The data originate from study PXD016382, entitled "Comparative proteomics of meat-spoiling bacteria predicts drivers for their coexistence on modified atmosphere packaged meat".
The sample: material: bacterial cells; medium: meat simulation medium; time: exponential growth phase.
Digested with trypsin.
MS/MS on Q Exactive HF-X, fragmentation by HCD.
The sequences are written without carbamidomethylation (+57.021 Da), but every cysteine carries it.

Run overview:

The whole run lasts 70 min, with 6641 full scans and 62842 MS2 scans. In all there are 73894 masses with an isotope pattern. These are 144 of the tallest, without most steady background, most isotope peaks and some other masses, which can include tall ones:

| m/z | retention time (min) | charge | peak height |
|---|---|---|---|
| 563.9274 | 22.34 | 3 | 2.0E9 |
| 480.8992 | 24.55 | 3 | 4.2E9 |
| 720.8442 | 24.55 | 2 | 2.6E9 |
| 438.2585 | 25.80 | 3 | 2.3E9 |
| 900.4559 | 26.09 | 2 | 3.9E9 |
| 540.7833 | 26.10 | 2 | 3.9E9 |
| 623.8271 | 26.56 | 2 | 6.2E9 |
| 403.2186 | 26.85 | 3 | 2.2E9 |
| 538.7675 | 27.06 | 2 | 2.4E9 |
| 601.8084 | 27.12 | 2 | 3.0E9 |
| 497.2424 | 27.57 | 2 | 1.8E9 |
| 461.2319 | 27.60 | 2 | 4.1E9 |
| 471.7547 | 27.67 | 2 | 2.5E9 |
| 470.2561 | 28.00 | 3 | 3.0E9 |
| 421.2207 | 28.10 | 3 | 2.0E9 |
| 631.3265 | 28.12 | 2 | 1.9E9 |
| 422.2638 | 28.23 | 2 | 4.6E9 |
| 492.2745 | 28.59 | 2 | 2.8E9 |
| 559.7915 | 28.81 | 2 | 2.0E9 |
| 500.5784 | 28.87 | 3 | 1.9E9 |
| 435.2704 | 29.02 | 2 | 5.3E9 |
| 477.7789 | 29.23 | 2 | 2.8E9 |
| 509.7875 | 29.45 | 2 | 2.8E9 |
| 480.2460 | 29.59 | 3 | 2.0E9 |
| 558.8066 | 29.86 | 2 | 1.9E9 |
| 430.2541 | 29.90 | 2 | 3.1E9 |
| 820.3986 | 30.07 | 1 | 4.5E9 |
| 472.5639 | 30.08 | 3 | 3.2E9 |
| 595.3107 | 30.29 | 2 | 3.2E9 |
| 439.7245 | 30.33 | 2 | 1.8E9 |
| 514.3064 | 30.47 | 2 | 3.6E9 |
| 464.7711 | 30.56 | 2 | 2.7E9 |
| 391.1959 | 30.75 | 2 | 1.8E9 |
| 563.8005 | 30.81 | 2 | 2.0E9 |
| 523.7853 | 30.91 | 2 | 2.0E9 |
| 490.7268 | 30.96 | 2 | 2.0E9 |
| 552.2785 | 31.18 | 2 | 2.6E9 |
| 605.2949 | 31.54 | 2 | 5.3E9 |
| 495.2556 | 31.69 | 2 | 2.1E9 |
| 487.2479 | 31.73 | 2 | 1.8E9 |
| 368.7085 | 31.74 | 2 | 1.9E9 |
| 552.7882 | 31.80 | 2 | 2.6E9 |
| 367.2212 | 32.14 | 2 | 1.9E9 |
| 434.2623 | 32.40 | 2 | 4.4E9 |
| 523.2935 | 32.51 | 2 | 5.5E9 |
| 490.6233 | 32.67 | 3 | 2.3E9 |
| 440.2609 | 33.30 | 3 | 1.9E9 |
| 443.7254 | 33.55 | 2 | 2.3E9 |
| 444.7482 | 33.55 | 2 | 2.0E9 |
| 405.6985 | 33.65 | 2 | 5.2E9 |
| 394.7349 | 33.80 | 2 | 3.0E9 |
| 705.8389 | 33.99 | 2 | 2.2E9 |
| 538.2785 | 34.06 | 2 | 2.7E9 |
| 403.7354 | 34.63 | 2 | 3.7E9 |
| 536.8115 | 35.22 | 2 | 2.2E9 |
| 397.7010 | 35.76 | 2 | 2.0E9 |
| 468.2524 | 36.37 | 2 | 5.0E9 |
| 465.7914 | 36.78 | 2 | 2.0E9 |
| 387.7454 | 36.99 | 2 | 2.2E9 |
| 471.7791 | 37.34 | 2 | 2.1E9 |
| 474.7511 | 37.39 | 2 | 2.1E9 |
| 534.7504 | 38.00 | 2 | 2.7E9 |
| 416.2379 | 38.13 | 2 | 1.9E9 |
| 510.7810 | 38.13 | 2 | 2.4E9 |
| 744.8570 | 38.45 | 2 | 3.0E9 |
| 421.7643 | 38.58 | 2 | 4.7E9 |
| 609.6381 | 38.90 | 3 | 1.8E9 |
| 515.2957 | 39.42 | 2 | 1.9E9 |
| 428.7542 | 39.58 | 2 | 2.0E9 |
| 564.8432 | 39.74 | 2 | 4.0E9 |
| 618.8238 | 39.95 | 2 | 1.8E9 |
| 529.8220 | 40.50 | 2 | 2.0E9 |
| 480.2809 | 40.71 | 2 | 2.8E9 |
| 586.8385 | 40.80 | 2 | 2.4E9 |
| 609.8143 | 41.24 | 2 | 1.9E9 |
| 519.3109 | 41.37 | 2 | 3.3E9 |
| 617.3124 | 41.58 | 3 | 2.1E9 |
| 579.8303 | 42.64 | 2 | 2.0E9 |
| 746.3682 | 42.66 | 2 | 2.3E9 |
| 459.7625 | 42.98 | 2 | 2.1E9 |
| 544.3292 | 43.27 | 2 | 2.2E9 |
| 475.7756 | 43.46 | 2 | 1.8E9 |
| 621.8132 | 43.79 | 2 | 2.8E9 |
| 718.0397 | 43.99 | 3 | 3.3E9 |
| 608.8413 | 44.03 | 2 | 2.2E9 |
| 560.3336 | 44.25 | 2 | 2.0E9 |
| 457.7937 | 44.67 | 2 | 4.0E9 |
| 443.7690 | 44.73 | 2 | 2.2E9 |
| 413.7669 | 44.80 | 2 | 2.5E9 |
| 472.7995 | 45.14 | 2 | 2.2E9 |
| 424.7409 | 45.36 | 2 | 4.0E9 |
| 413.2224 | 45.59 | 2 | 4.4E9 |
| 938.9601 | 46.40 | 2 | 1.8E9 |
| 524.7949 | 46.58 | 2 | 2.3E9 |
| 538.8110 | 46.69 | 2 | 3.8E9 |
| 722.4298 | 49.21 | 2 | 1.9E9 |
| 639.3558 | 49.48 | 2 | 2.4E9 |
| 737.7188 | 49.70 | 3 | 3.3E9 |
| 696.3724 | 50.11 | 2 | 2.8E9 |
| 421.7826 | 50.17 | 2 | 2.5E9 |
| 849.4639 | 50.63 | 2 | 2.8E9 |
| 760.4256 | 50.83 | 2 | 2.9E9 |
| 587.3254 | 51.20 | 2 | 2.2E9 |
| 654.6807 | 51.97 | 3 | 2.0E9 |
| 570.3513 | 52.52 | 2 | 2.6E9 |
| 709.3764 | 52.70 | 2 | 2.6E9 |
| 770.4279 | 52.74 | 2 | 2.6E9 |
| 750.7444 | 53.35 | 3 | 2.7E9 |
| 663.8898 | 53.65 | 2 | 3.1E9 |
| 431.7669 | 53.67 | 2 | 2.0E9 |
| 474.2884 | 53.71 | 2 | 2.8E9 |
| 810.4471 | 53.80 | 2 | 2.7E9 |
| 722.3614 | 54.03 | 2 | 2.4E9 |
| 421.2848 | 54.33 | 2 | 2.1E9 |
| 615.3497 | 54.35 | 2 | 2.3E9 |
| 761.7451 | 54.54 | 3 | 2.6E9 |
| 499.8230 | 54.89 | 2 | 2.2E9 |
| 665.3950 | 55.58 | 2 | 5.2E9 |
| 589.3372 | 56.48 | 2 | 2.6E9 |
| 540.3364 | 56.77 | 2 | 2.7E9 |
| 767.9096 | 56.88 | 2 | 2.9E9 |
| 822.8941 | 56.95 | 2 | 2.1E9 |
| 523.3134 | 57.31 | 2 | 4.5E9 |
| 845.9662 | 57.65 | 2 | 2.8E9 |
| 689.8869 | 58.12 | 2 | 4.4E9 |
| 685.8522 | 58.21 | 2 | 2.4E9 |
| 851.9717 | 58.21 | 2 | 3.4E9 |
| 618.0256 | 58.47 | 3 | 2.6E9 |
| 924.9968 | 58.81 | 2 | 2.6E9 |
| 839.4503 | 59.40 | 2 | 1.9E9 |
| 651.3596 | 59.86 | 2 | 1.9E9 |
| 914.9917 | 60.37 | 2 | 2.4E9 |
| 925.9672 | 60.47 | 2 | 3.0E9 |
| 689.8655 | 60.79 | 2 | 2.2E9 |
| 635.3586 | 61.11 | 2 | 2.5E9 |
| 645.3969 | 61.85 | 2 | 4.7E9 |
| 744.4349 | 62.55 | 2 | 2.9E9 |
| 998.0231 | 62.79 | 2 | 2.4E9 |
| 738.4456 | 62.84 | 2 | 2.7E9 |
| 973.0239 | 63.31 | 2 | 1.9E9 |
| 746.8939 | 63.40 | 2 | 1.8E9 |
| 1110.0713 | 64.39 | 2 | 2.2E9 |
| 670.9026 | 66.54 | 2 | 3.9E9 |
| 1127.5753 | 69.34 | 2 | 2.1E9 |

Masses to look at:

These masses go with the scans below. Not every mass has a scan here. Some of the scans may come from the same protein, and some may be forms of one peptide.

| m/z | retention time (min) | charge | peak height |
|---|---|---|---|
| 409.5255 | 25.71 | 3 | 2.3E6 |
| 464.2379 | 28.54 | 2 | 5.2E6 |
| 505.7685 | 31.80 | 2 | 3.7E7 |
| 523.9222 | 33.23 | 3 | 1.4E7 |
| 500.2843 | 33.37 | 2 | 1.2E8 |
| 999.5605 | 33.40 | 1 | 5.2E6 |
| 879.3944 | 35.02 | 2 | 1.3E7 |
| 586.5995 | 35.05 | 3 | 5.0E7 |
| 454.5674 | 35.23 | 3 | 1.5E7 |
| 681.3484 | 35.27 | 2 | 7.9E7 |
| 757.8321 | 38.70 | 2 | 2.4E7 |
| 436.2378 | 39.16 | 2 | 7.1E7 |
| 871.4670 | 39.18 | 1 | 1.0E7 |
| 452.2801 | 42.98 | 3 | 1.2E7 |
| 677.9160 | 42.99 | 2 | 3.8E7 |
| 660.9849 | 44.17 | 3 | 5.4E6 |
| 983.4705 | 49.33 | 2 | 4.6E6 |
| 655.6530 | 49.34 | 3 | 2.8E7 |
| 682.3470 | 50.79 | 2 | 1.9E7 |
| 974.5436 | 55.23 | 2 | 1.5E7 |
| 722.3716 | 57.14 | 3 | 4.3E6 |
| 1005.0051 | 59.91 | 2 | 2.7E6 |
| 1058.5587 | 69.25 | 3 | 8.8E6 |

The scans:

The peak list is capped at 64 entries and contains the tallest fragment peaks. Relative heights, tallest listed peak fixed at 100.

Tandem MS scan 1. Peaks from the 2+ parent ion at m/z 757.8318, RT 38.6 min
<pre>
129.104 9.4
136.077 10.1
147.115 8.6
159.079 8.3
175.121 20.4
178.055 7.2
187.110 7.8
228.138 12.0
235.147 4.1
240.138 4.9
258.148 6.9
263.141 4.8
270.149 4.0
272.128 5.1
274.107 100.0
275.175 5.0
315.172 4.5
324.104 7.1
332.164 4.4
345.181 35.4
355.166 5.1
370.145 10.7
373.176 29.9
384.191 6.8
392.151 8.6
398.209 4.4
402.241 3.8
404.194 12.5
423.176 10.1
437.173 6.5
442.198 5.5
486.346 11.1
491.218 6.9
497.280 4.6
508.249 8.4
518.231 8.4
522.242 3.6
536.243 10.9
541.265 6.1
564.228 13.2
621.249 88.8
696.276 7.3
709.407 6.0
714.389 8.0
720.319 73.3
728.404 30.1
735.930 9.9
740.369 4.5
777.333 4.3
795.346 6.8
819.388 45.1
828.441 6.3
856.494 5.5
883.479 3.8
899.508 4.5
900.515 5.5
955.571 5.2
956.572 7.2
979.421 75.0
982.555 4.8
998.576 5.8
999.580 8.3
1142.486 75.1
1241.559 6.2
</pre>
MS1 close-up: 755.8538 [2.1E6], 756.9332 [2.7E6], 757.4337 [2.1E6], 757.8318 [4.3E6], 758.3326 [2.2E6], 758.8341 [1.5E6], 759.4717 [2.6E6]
Assigned peaks:
b3 274.107
y6 621.249
y10 1142.486
y9 979.421
y7 720.319
y8 819.388
a4 345.181
b4 373.176
y1 175.121
y5 564.228
y4 404.194
b5 536.243
VYC internal 423.176
Y immonium 136.077
a5 508.249
b5-H2O 518.231
b2 159.079
b6 696.276
YC internal 324.104
b7 795.346
y11 1241.559
b4-H2O 355.166
GDV internal 272.128
VY internal 263.141
b7-H2O 777.333
VY-CO internal 235.147
VYCV internal 522.242
Candidate sequences:
1. TGDVYCVVGCGGDR (confident)

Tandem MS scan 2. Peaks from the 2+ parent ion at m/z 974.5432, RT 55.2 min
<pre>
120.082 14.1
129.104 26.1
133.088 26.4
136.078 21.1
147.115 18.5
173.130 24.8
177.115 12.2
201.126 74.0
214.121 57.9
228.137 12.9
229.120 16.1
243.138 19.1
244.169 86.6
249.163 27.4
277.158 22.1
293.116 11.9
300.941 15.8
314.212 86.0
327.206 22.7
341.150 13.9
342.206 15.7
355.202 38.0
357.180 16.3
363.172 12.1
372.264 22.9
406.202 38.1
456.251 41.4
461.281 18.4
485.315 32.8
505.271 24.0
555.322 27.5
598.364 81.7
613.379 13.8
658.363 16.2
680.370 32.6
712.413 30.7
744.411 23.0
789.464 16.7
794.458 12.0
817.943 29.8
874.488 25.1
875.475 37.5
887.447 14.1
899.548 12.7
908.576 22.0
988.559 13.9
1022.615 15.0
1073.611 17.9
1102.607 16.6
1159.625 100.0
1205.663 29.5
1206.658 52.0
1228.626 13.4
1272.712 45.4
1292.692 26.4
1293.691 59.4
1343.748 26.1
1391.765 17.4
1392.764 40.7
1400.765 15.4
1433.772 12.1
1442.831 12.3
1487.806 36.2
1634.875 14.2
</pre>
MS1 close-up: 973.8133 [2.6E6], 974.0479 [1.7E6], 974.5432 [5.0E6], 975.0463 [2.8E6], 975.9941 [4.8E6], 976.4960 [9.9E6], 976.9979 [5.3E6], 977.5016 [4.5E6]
Assigned peaks:
y10 1159.625
y2 244.169
b3 314.212
y5 598.364
b2 201.126
y11 1272.712
PEK internal 355.202
y7 875.475
y13 1487.806
y6 712.413
y14(2+) 817.943
IY-CO internal 249.163
y1-H2O 129.104
y15(2+) 874.488
a2 173.130
y13(2+) 744.411
y3 372.264
IY internal 277.158
Y immonium 136.078
y1 147.115
b4 461.281
b10 1073.611
b7 789.464
y9 1102.607
b6-H2O 658.363
y12 1400.765
y14 1634.875
F immonium 120.082
y8 988.559
NPE internal 341.150
NI internal 228.137
FSQ internal 363.172
Candidate sequences:
1. SLLFSQLGNIYNPEKPK (confident)

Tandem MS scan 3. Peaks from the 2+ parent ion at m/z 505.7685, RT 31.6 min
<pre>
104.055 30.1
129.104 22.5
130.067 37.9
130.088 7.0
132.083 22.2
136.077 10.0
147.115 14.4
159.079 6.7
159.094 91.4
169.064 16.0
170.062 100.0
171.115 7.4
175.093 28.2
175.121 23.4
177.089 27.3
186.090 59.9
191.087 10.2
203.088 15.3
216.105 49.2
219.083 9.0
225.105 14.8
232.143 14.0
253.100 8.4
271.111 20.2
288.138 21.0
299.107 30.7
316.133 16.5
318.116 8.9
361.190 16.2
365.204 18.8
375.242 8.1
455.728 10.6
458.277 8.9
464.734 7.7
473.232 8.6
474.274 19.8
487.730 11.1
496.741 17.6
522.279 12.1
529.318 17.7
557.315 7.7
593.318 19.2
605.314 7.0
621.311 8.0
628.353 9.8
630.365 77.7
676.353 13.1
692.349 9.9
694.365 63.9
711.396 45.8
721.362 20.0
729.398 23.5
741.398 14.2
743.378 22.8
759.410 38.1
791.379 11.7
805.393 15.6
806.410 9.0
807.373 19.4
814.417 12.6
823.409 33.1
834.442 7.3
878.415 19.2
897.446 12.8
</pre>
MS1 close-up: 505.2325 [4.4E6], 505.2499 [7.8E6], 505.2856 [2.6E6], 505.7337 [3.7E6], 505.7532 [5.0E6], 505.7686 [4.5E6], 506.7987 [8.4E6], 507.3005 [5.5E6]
Assigned peaks:
y1 147.115
y8 897.446
b2 171.115
y1-NH3 130.088
Candidate sequences:
1. IGNTTFETK (probable)

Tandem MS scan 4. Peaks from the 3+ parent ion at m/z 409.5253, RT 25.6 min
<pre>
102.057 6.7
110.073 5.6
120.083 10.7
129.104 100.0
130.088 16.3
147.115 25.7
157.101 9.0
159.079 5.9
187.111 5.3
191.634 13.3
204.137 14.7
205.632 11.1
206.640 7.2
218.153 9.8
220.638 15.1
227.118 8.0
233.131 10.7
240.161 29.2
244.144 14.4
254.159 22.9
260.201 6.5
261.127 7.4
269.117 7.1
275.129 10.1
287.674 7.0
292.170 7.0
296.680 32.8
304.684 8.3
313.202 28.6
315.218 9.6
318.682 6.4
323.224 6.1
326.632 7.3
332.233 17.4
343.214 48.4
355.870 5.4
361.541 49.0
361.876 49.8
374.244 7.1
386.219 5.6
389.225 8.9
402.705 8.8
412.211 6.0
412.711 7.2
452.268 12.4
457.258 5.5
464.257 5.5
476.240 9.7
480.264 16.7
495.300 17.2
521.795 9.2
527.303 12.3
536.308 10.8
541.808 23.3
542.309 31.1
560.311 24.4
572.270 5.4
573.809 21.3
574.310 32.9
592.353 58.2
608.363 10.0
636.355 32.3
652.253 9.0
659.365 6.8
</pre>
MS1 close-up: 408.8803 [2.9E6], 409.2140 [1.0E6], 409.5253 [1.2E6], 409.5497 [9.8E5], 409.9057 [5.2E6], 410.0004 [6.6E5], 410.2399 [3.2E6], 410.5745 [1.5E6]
Assigned peaks:
y1-H2O 129.104
y1 147.115
y1-NH3 130.088
F immonium 120.083
b2 275.129
y2 218.153
y4 476.240
b5 652.253
b5(2+) 326.632
b4(2+) 269.117
E immonium 102.057
H immonium 110.073
Candidate sequences:
1. HHFDDVEEAK (probable)
Another precursor seems to contribute: GVRPPEPYKGK (3+), giving b2 157.101, y2 204.137, b3 313.202, y3 332.233, y4 495.300, y5 592.353, b6 636.355

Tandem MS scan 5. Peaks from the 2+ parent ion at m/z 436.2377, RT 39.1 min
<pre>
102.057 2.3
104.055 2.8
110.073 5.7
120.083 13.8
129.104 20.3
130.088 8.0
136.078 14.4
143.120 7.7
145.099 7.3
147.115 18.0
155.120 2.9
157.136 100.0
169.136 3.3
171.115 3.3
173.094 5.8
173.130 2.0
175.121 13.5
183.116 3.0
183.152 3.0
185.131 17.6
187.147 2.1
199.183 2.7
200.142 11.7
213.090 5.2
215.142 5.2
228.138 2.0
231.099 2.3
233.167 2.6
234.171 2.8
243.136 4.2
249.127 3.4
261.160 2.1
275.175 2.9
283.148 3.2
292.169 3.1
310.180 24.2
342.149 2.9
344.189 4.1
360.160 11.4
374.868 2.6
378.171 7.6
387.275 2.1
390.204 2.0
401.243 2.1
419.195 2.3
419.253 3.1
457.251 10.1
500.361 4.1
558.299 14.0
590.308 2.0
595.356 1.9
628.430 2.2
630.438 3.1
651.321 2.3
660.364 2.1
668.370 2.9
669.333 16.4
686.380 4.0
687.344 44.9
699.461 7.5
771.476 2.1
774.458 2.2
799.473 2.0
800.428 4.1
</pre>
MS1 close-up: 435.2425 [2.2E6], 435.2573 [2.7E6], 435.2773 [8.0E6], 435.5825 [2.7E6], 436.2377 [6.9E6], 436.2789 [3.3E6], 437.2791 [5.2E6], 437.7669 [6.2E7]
Assigned peaks:
a2 157.136
y5 687.344
y2 310.180
y1-H2O 129.104
y1 147.115
b2 185.131
y5-H2O 669.333
Y immonium 136.078
y4 558.299
F immonium 120.083
ETF-H2O internal 360.160
y3 457.251
y1-NH3 130.088
ETF internal 378.171
IE-CO internal 215.142
ET-H2O internal 213.090
IE internal 243.136
y6 800.428
IET internal 344.189
TF internal 249.127
y2-H2O 292.169
ET internal 231.099
E immonium 102.057
Candidate sequences:
1. AIETFYK (confident)

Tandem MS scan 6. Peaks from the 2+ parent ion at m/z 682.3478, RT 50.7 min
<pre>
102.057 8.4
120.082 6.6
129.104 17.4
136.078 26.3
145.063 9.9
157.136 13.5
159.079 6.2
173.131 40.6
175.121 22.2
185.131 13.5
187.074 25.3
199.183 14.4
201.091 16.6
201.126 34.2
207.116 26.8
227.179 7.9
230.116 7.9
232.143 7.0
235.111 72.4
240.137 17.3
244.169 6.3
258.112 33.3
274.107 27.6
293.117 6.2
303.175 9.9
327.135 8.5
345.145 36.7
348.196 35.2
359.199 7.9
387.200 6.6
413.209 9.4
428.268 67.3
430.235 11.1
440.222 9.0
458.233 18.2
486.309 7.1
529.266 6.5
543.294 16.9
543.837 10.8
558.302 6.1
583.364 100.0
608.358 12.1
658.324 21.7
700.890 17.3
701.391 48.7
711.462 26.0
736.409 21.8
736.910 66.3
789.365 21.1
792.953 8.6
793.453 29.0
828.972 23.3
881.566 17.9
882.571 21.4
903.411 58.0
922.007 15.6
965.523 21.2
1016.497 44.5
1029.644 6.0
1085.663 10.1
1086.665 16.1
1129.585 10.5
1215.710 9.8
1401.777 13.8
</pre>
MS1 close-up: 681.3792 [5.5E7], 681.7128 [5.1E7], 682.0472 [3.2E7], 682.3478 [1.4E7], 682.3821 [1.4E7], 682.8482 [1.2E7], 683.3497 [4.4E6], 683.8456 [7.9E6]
Assigned peaks:
b2 235.111
y4 428.268
y8 903.411
y9 1016.497
b3 348.196
a2 207.116
Y immonium 136.078
y1 175.121
y6 658.324
y7 789.365
y5 543.294
y10 1129.585
y2 232.143
b5-NH3 558.302
Candidate sequences:
1. YAILNMDDPVGR (confident)

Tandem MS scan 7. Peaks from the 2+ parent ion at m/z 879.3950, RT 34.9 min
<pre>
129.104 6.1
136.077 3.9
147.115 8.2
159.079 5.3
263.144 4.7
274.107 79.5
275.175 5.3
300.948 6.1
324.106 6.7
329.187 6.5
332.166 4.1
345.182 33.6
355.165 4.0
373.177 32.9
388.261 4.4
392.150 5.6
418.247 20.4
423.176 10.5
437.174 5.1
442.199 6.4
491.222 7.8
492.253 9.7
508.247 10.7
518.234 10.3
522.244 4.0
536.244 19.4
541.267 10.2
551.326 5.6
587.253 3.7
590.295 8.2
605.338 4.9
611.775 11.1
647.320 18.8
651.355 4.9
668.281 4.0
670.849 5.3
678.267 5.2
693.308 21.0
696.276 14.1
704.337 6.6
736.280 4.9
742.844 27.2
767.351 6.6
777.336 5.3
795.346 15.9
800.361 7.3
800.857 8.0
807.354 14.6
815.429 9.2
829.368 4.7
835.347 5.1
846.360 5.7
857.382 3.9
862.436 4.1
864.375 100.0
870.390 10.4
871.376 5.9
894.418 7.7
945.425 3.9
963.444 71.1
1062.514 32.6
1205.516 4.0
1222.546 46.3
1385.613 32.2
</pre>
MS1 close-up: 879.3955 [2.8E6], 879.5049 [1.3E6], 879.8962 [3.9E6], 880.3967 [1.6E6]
Compared with scan 1, the neutral mass is about 243.13 Da heavier. Recurring here: that scan's b2, b3, b4, b5, b6 and b7. Moved by the same mass: scan 1's y1 to 418.247 (y3 here), y4 to 647.320 (y6 here), y5 to 807.354 (y7 here), y6 to 864.375 (y8 here), y7 to 963.444 (y9 here).
Assigned peaks:
y8 864.375
b3 274.107
y9 963.444
y11 1222.546
a4 345.182
b4 373.177
y10 1062.514
y12 1385.613
y13(2+) 742.844
y12(2+) 693.308
y3 418.247
b5 536.244
y6 647.320
b7 795.346
y7 807.354
b6 696.276
y11(2+) 611.775
a5 508.247
VYC internal 423.176
precursor-H2O(2+) 870.390
b5-H2O 518.234
y5 590.295
y1 147.115
y14(2+) isotope 800.857
b8 894.418
y14(2+) 800.361
YC internal 324.106
a7 767.351
y1-H2O 129.104
y8-H2O 846.360
b7-H2O 777.336
b2 159.079
b6-H2O 678.267
VY internal 263.144
b4-H2O 355.165
y11-NH3 1205.516
a6 668.281
VYCV internal 522.244
y9-H2O 945.425
Y immonium 136.077
Candidate sequences:
1. TGDVYCVVGCGGDRDK (confident)

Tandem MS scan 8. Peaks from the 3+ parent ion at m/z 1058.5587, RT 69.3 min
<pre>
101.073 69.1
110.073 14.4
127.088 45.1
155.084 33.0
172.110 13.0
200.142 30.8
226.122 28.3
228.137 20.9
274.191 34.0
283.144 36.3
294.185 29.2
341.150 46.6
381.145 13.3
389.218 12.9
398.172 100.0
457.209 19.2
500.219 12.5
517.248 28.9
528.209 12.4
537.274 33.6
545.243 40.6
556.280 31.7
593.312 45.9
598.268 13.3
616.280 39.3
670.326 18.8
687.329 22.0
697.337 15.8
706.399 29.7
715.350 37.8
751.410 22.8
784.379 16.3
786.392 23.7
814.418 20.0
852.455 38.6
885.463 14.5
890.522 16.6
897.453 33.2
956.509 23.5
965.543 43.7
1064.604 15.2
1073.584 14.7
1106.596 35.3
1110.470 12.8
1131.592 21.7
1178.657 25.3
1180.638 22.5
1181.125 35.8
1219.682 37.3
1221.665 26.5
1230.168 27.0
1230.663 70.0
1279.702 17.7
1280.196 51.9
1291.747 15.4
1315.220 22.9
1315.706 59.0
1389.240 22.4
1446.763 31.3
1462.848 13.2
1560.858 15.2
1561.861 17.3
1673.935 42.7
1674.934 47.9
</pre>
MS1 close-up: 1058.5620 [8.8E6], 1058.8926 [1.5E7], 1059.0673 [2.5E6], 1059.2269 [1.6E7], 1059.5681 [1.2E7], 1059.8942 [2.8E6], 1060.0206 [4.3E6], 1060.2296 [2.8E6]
Assigned peaks:
b4 398.172
y22(2+) isotope 1230.663
Q immonium 101.073
y23(2+) isotope 1280.196
y15 isotope 1674.934
PQD internal 341.150
a2 127.088
y8 965.543
y15 1673.935
b5 545.243
b6 616.280
y7 852.455
b7 715.350
b3 283.144
y4 537.274
b2 155.084
LN-CO internal 200.142
y2 294.185
a5 517.248
PQ internal 226.122
y22(2+) 1230.168
y10 1178.657
y24(2+) 1315.220
y6 751.410
y21(2+) 1180.638
LN internal 228.137
b8 814.418
y23(2+) 1279.702
b7-H2O 697.337
y11 1291.747
y9 1064.604
y19(2+) 1073.584
H immonium 110.073
b6-H2O 598.268
b4-NH3 381.145
b5-NH3 528.209
Candidate sequences:
1. GPQDFAVVVDYAHTPDGLLNVLTTINEFK (confident)

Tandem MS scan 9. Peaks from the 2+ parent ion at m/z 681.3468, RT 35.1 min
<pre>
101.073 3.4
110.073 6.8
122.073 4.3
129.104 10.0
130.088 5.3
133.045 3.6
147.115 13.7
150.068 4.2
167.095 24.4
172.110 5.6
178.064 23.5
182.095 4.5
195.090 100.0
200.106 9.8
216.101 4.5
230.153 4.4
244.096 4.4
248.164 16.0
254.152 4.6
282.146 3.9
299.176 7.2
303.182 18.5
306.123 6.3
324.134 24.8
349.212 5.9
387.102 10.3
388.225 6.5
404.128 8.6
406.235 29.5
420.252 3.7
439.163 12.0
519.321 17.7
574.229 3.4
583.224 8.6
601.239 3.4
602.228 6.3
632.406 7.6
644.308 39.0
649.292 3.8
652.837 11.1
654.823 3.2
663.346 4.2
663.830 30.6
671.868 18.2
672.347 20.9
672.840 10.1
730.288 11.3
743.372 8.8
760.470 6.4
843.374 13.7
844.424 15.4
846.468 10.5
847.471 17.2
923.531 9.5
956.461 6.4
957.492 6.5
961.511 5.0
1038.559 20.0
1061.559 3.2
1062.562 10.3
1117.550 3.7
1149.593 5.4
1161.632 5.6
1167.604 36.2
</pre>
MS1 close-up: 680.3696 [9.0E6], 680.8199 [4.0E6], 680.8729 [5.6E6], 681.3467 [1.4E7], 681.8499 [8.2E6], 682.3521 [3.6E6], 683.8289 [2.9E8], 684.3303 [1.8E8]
Assigned peaks:
b2 195.090
y10 1167.604
y4 406.235
b3 324.134
a2 167.095
precursor-H2O(2+) 672.347
y9 1038.559
y5 519.321
y2 248.164
y1 147.115
b7 843.374
b4 439.163
b6 730.288
y11(2+) 652.837
precursor-NH3(2+) 672.840
y1-H2O 129.104
y8 923.531
y6 632.406
H immonium 110.073
y4-H2O 388.225
y7 760.470
b8 956.461
b5 602.228
b3-H2O 306.123
y3 349.212
y10-H2O 1149.593
y1-NH3 130.088
y2-H2O 230.153
Q immonium 101.073
a5 574.229
Candidate sequences:
1. GHEDYQIIGTTK (confident)
Another precursor seems to contribute: QDCLTVPEDQR (2+), giving b2 244.096, y2 303.182, b3 404.128, y5 644.308, y7 844.424, y9 1117.550

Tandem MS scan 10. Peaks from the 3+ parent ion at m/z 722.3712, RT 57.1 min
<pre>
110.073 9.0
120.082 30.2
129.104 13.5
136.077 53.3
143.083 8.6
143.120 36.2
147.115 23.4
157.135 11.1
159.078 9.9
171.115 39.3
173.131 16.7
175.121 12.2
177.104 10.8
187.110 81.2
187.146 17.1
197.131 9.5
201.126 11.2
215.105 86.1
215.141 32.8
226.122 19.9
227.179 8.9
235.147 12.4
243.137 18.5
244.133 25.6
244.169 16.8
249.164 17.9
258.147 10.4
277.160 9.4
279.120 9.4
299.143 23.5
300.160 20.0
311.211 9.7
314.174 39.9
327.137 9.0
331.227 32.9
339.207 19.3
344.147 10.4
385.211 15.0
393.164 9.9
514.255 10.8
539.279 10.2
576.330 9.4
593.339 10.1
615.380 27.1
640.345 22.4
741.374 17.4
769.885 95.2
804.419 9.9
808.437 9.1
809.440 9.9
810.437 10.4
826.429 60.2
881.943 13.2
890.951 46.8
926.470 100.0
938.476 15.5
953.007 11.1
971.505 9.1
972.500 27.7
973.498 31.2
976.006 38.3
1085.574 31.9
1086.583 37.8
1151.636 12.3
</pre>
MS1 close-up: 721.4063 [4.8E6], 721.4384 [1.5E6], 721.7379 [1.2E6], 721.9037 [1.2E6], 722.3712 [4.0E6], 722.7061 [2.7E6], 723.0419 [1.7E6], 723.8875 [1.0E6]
Assigned peaks:
y16(2+) 926.470
y13(2+) 769.885
b2 215.105
a2 187.110
y14(2+) 826.429
Y immonium 136.077
y15(2+) 890.951
b3 314.174
VA internal 171.115
y17(2+) 976.006
VA-CO internal 143.120
y2 331.227
EL-CO internal 215.141
y10(2+) 640.345
VAE internal 300.160
EL internal 243.137
YL-CO internal 249.164
y12(2+) 741.374
b4 385.211
y15-H2O(2+) 881.943
y1 175.121
b5 514.255
LGS internal 258.147
EVD internal 344.147
YL internal 277.160
LL internal 227.179
Candidate sequences:
1. DVVAELGSDESYLLEVDRR (probable)

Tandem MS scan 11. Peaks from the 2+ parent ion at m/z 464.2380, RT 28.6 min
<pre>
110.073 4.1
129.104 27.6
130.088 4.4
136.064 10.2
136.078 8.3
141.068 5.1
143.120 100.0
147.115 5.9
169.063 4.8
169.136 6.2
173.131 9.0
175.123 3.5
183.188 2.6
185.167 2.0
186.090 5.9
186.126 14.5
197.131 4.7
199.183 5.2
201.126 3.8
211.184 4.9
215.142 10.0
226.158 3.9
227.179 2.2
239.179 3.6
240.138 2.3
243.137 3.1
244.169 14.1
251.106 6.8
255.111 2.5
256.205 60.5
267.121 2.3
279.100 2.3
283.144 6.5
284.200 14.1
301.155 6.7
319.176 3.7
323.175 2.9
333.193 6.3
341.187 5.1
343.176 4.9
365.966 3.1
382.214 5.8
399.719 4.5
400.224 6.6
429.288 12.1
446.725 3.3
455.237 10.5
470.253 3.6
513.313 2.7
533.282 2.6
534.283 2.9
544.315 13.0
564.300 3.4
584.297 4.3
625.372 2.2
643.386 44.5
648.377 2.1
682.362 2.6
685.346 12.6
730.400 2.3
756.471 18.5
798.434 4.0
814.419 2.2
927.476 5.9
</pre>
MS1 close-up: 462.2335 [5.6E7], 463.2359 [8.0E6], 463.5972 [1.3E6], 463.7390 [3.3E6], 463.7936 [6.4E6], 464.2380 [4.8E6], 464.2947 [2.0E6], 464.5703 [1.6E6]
Assigned peaks:
y6 685.346
precursor-H2O(2+) 455.237
a2 215.142
y3 333.193
precursor 927.476
y6(2+) 343.176
y7(2+) 399.719
y5 584.297
H immonium 110.073
y7 798.434
y4 470.253
y1 175.123
b2 243.137
Candidate sequences:
1. EITNHGTR (likely)

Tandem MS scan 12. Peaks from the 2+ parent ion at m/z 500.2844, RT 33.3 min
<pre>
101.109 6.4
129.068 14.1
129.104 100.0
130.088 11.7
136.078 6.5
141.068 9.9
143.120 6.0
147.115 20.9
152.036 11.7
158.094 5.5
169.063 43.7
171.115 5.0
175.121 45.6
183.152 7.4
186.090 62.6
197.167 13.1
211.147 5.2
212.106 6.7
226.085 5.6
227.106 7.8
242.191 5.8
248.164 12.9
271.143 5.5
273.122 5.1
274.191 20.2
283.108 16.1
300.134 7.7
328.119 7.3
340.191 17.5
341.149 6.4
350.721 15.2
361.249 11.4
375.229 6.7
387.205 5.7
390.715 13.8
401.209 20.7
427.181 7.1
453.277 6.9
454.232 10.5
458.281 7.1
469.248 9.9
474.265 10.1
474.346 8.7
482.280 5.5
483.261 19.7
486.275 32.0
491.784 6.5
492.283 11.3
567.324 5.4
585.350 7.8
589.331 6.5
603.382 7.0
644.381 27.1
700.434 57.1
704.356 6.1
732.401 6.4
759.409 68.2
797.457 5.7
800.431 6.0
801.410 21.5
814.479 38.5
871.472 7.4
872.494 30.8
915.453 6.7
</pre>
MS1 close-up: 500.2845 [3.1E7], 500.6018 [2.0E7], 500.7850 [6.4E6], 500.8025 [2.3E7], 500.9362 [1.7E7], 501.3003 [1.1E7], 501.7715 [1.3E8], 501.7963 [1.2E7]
Assigned peaks:
y1-H2O 129.104
b2 186.090
y6 700.434
b2-NH3 169.063
y7 814.479
y1 147.115
PEL internal 340.191
b3-NH3 283.108
y6(2+) 350.721
y2 248.164
y1-NH3 130.088
y3 361.249
b3 300.134
y5 603.382
PELL internal 453.277
K immonium 101.109
NPE internal 341.149
y7-NH3 797.457
a2 158.094
Candidate sequences:
1. GQNPELLTK (probable)

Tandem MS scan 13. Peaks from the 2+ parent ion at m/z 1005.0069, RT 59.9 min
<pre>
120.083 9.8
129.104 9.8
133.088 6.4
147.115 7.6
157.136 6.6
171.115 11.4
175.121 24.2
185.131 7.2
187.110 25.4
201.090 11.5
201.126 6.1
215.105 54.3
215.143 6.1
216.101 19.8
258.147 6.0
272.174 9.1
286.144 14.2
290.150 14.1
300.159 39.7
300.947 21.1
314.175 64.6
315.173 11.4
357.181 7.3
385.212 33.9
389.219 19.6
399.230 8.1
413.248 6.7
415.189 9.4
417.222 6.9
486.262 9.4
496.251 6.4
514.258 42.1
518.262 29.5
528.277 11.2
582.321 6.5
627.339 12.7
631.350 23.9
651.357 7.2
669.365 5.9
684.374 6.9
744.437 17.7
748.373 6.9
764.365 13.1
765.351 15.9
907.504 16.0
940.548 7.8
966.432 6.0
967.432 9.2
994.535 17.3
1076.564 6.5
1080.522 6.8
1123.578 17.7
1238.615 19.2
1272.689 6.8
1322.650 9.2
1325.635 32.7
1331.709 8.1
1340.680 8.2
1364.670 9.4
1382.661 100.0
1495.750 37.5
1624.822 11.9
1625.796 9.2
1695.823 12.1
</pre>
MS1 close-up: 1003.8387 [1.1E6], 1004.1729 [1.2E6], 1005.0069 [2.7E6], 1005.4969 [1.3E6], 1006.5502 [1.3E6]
Compared with scan 10, the neutral mass is about 156.09 Da lighter. Shared peaks include scan 10's b2, b3, b4, b5 and y1. Shifted by that mass, divided by the ion's charge: that scan's y14(2+) to 748.373 (y13(2+) here).
Assigned peaks:
y12 1382.661
b3 314.175
b2 215.105
b5 514.258
VAE internal 300.159
y13 1495.750
b4 385.212
y11 1325.635
y4 518.262
a2 187.110
y1 175.121
y5 631.350
y3 389.219
y10 1238.615
y6 744.437
y9 1123.578
y8 994.535
y7 907.504
y2 290.150
b6 627.339
y15 1695.823
AE internal 201.090
VA internal 171.115
a5 486.262
VVAE internal 399.230
y13(2+) 748.373
b7 684.374
VAEL internal 413.248
b5-H2O 496.251
LGS internal 258.147
Candidate sequences:
1. DVVAELGSDESYLLEVDR (confident)

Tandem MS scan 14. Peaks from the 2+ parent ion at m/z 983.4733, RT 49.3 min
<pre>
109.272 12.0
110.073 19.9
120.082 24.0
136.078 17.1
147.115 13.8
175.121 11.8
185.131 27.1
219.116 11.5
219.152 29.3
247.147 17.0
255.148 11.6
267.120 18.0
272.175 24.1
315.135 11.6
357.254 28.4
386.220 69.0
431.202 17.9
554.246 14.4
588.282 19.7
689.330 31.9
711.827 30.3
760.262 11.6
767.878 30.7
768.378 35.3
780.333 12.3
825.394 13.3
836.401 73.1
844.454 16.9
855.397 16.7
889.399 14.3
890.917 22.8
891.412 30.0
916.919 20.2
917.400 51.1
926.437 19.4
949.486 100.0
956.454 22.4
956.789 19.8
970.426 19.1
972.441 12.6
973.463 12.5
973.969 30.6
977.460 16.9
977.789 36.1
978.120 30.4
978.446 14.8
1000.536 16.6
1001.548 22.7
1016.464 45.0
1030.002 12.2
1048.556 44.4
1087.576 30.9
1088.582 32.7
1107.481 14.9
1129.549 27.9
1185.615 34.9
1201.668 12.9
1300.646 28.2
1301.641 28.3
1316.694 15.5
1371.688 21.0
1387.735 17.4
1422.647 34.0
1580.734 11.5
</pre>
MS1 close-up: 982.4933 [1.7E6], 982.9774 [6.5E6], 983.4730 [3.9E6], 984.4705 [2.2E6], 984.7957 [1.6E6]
Assigned peaks:
y8 949.486
y7 836.401
y3 386.220
b8 917.400
b9 1016.464
y9 1048.556
y13(2+) isotope 768.378
y10 1185.615
y6 689.330
y13(2+) 767.878
precursor-H2O(2+) 973.969
y15(2+) isotope 891.412
y11 isotope 1301.641
y11 1300.646
b10 1129.549
b2 185.131
y2 272.175
F immonium 120.082
y15(2+) 890.917
y12 1371.688
H immonium 110.073
y5 588.282
y16(2+) 926.437
b4 431.202
Y immonium 136.078
a8 889.399
y14(2+) 825.394
b7 780.333
y1 175.121
y2-NH3 255.148
Candidate sequences:
1. IAMDYADHVIFTSDNPR as its M+1 isotope (confident)

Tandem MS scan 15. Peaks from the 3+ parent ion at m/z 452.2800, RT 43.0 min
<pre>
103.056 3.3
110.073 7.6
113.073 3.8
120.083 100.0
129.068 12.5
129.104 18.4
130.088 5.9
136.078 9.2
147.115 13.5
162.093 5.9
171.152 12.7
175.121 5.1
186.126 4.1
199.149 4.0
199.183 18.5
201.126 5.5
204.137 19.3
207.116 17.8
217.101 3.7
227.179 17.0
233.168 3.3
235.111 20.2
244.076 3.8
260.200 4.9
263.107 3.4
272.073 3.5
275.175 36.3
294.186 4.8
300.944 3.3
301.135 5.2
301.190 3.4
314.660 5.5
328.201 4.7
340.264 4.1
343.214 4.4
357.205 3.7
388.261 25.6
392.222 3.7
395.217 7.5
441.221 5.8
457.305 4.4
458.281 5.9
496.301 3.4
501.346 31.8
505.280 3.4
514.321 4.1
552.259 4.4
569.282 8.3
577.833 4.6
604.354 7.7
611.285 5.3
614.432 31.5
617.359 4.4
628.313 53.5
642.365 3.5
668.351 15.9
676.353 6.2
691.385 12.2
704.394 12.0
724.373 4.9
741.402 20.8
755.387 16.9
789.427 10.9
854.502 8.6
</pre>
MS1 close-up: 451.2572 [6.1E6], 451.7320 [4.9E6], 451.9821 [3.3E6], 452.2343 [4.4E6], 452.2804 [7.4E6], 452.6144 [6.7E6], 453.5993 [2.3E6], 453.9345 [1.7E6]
Assigned peaks:
b6 628.313
y3 275.175
y5 501.346
y6 614.432
y4 388.261
b7 741.402
y2 204.137
y1-H2O 129.104
y1 147.115
y1-NH3 130.088
b6(2+) 314.660
b6-NH3 611.285
b7-NH3 724.373
b3 328.201
y10(3+) 343.214
y10(2+) 514.321
IIL internal 340.264
y2-H2O 186.126
Candidate sequences:
1. KAQANDIILIAGK (confident)

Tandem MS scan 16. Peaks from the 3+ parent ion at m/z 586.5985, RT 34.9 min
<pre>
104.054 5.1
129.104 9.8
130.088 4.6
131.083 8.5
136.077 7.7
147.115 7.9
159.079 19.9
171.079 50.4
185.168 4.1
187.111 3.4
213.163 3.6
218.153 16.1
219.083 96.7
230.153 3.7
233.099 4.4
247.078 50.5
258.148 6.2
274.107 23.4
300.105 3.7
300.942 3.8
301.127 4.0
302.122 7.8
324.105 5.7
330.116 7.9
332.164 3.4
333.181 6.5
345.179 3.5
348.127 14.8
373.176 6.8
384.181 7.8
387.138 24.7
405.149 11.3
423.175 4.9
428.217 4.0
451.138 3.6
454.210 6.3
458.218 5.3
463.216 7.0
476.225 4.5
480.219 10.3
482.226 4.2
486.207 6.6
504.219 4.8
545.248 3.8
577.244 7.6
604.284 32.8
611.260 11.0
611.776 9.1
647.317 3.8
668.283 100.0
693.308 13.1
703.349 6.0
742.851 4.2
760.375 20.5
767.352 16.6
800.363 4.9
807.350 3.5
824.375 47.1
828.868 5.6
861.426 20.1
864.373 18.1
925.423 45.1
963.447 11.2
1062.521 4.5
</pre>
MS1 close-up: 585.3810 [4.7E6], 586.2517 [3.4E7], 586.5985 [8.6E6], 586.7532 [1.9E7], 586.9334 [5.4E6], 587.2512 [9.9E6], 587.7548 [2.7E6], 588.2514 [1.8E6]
Same neutral mass as scan 7, in a different charge state and at about the same time. Recurring here: scan 7's y7, y8, y9, y10, y11(2+), y12(2+), y13(2+) and y14(2+).
Assigned peaks:
b3 274.107
b2 159.079
y8 864.373
y12(2+) 693.308
y9 963.447
y1-H2O 129.104
y11(2+) 611.776
a2 131.083
y1 147.115
Y immonium 136.077
b4 373.176
y15(2+) 828.868
y14(2+) 800.363
y1-NH3 130.088
y10 1062.521
y9(2+) 482.226
y13(2+) 742.851
y6 647.317
y7 807.350
a4 345.179
Candidate sequences:
1. TGDVYCVVGCGGDRDK (confident)
Another precursor seems to contribute: DMTGVGMM(ox)DAK (2+), giving y2 218.153, b2 247.078, y3 333.181, b3 348.127, b4 405.149, y4 480.219, b5 504.219, y5 611.260, y6 668.283, y7 767.352, y8 824.375, y9 925.423

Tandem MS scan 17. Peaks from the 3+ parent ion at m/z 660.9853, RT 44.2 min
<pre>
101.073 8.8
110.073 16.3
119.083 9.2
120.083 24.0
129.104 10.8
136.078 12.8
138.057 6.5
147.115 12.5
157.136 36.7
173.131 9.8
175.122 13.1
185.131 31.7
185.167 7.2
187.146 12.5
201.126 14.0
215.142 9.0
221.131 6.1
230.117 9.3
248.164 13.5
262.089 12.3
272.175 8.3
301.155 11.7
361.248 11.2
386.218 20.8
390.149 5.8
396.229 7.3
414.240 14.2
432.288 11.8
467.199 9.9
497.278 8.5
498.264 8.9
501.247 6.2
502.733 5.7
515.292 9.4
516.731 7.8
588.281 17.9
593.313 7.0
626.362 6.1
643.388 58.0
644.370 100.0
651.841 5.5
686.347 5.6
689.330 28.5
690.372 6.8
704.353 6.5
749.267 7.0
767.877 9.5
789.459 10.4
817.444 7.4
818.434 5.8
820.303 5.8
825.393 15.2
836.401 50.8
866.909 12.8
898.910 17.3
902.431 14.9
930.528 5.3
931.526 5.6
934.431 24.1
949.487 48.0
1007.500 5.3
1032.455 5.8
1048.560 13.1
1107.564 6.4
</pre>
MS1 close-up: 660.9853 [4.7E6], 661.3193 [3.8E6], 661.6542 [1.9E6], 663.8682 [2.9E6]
Assigned peaks:
y7 836.401
y8 949.487
a2 157.136
b2 185.131
y6 689.330
y16(2+) 934.431
F immonium 120.083
y3 386.218
y5 588.281
y15(2+) 898.910
H immonium 110.073
y14(2+) 825.393
y16-CH4SO(2+) 902.431
y1 175.122
y9 1048.560
y15-CH4SO(2+) 866.909
Y immonium 136.078
b8(2+) 467.199
y13(2+) 767.877
y2 272.175
b9(2+) 516.731
y10(2+) 593.313
y4 501.247
b9 1032.455
y12(2+) 686.347
Candidate sequences:
1. IAM(ox)DYADHVIFTSDNPR (confident)

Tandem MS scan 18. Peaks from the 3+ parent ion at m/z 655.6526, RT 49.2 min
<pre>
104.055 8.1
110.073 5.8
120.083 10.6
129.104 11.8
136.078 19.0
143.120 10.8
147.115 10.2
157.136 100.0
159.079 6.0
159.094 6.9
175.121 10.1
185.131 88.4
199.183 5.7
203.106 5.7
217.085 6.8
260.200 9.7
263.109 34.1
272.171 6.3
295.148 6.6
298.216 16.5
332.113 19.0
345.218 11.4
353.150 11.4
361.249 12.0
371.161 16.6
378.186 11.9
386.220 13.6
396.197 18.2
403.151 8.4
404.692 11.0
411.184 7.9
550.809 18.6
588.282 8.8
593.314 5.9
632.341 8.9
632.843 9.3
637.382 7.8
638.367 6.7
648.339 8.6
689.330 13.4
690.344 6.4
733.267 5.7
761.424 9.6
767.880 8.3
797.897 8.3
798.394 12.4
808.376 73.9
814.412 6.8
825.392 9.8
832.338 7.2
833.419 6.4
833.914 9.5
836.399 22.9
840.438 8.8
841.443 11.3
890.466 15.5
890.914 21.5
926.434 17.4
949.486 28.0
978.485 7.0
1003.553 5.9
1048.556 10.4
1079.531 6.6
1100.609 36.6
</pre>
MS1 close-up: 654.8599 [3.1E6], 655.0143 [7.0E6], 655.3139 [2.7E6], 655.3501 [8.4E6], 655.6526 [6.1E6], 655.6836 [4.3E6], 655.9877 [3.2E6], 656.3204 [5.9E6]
Relative to scan 17, this peptide measures about 16.00 Da lighter. Recurring here: scan 17's y5, y6, y7, y8, y9, y10(2+), y13(2+) and y14(2+). Shifted by that mass, divided by the ion's charge: scan 17's y15(2+) to 890.914, y16(2+) to 926.434.
Assigned peaks:
a2 157.136
b2 185.131
y8 949.486
y7 836.399
y15(2+) 890.914
Y immonium 136.078
y16(2+) 926.434
y3 386.220
y6 689.330
F immonium 120.083
y9 1048.556
y1 175.121
y14(2+) 825.392
y5 588.282
y13(2+) 767.880
M immonium 104.055
y10(2+) 593.314
H immonium 110.073
Candidate sequences:
1. IAMDYADHVIFTSDNPR (confident)

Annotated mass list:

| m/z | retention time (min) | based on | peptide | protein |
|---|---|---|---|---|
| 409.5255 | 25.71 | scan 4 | HHFDDVEEAK | murE |
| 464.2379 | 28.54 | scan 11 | EITNHGTR (uncertain) | murE, if the peptide is right |
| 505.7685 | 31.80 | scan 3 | IGNTTFETK | murE |
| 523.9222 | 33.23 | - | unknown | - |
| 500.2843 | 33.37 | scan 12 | GQNPELLTK | - |
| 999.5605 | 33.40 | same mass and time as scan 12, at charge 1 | GQNPELLTK | - |
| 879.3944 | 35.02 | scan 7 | TGDVYCVVGCGGDRDK | murE |
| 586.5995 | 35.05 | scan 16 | TGDVYCVVGCGGDRDK | murE |
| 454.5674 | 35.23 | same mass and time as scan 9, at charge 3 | GHEDYQIIGTTK | murE |
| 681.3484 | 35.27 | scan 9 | GHEDYQIIGTTK | murE |
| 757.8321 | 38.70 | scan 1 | TGDVYCVVGCGGDR | murE |
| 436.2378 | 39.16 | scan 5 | AIETFYK | murE |
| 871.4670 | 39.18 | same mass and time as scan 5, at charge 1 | AIETFYK | murE |
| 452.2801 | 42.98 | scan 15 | KAQANDIILIAGK | murE |
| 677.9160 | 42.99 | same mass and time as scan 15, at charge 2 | KAQANDIILIAGK | murE |
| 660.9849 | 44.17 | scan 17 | IAM(ox)DYADHVIFTSDNPR | murE |
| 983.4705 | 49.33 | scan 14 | IAMDYADHVIFTSDNPR as its M+1 isotope | murE |
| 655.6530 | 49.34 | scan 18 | IAMDYADHVIFTSDNPR | murE |
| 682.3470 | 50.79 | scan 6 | YAILNMDDPVGR | murE |
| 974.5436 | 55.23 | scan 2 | SLLFSQLGNIYNPEKPK | murE |
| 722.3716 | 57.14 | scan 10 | DVVAELGSDESYLLEVDRR | murE |
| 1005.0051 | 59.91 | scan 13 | DVVAELGSDESYLLEVDR | murE |
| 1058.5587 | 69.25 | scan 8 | GPQDFAVVVDYAHTPDGLLNVLTTINEFK | murE |

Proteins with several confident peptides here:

- Scans 1, 2, 3, 4, 5, 6, 7, 8, 9, 10, 13, 14, 15, 16, 17 and 18: 13 peptides of UDP-N-acetylmuramoyl-L-alanyl-D-glutamate--2,6-diaminopimelate ligase (murE, A0AAW9JXV3). These scans cover residues 142-150, 220-248, 343-387, 396-412, 422-440, 449-483 and 485-491 of its 491 residues. Scan 11 may belong here too.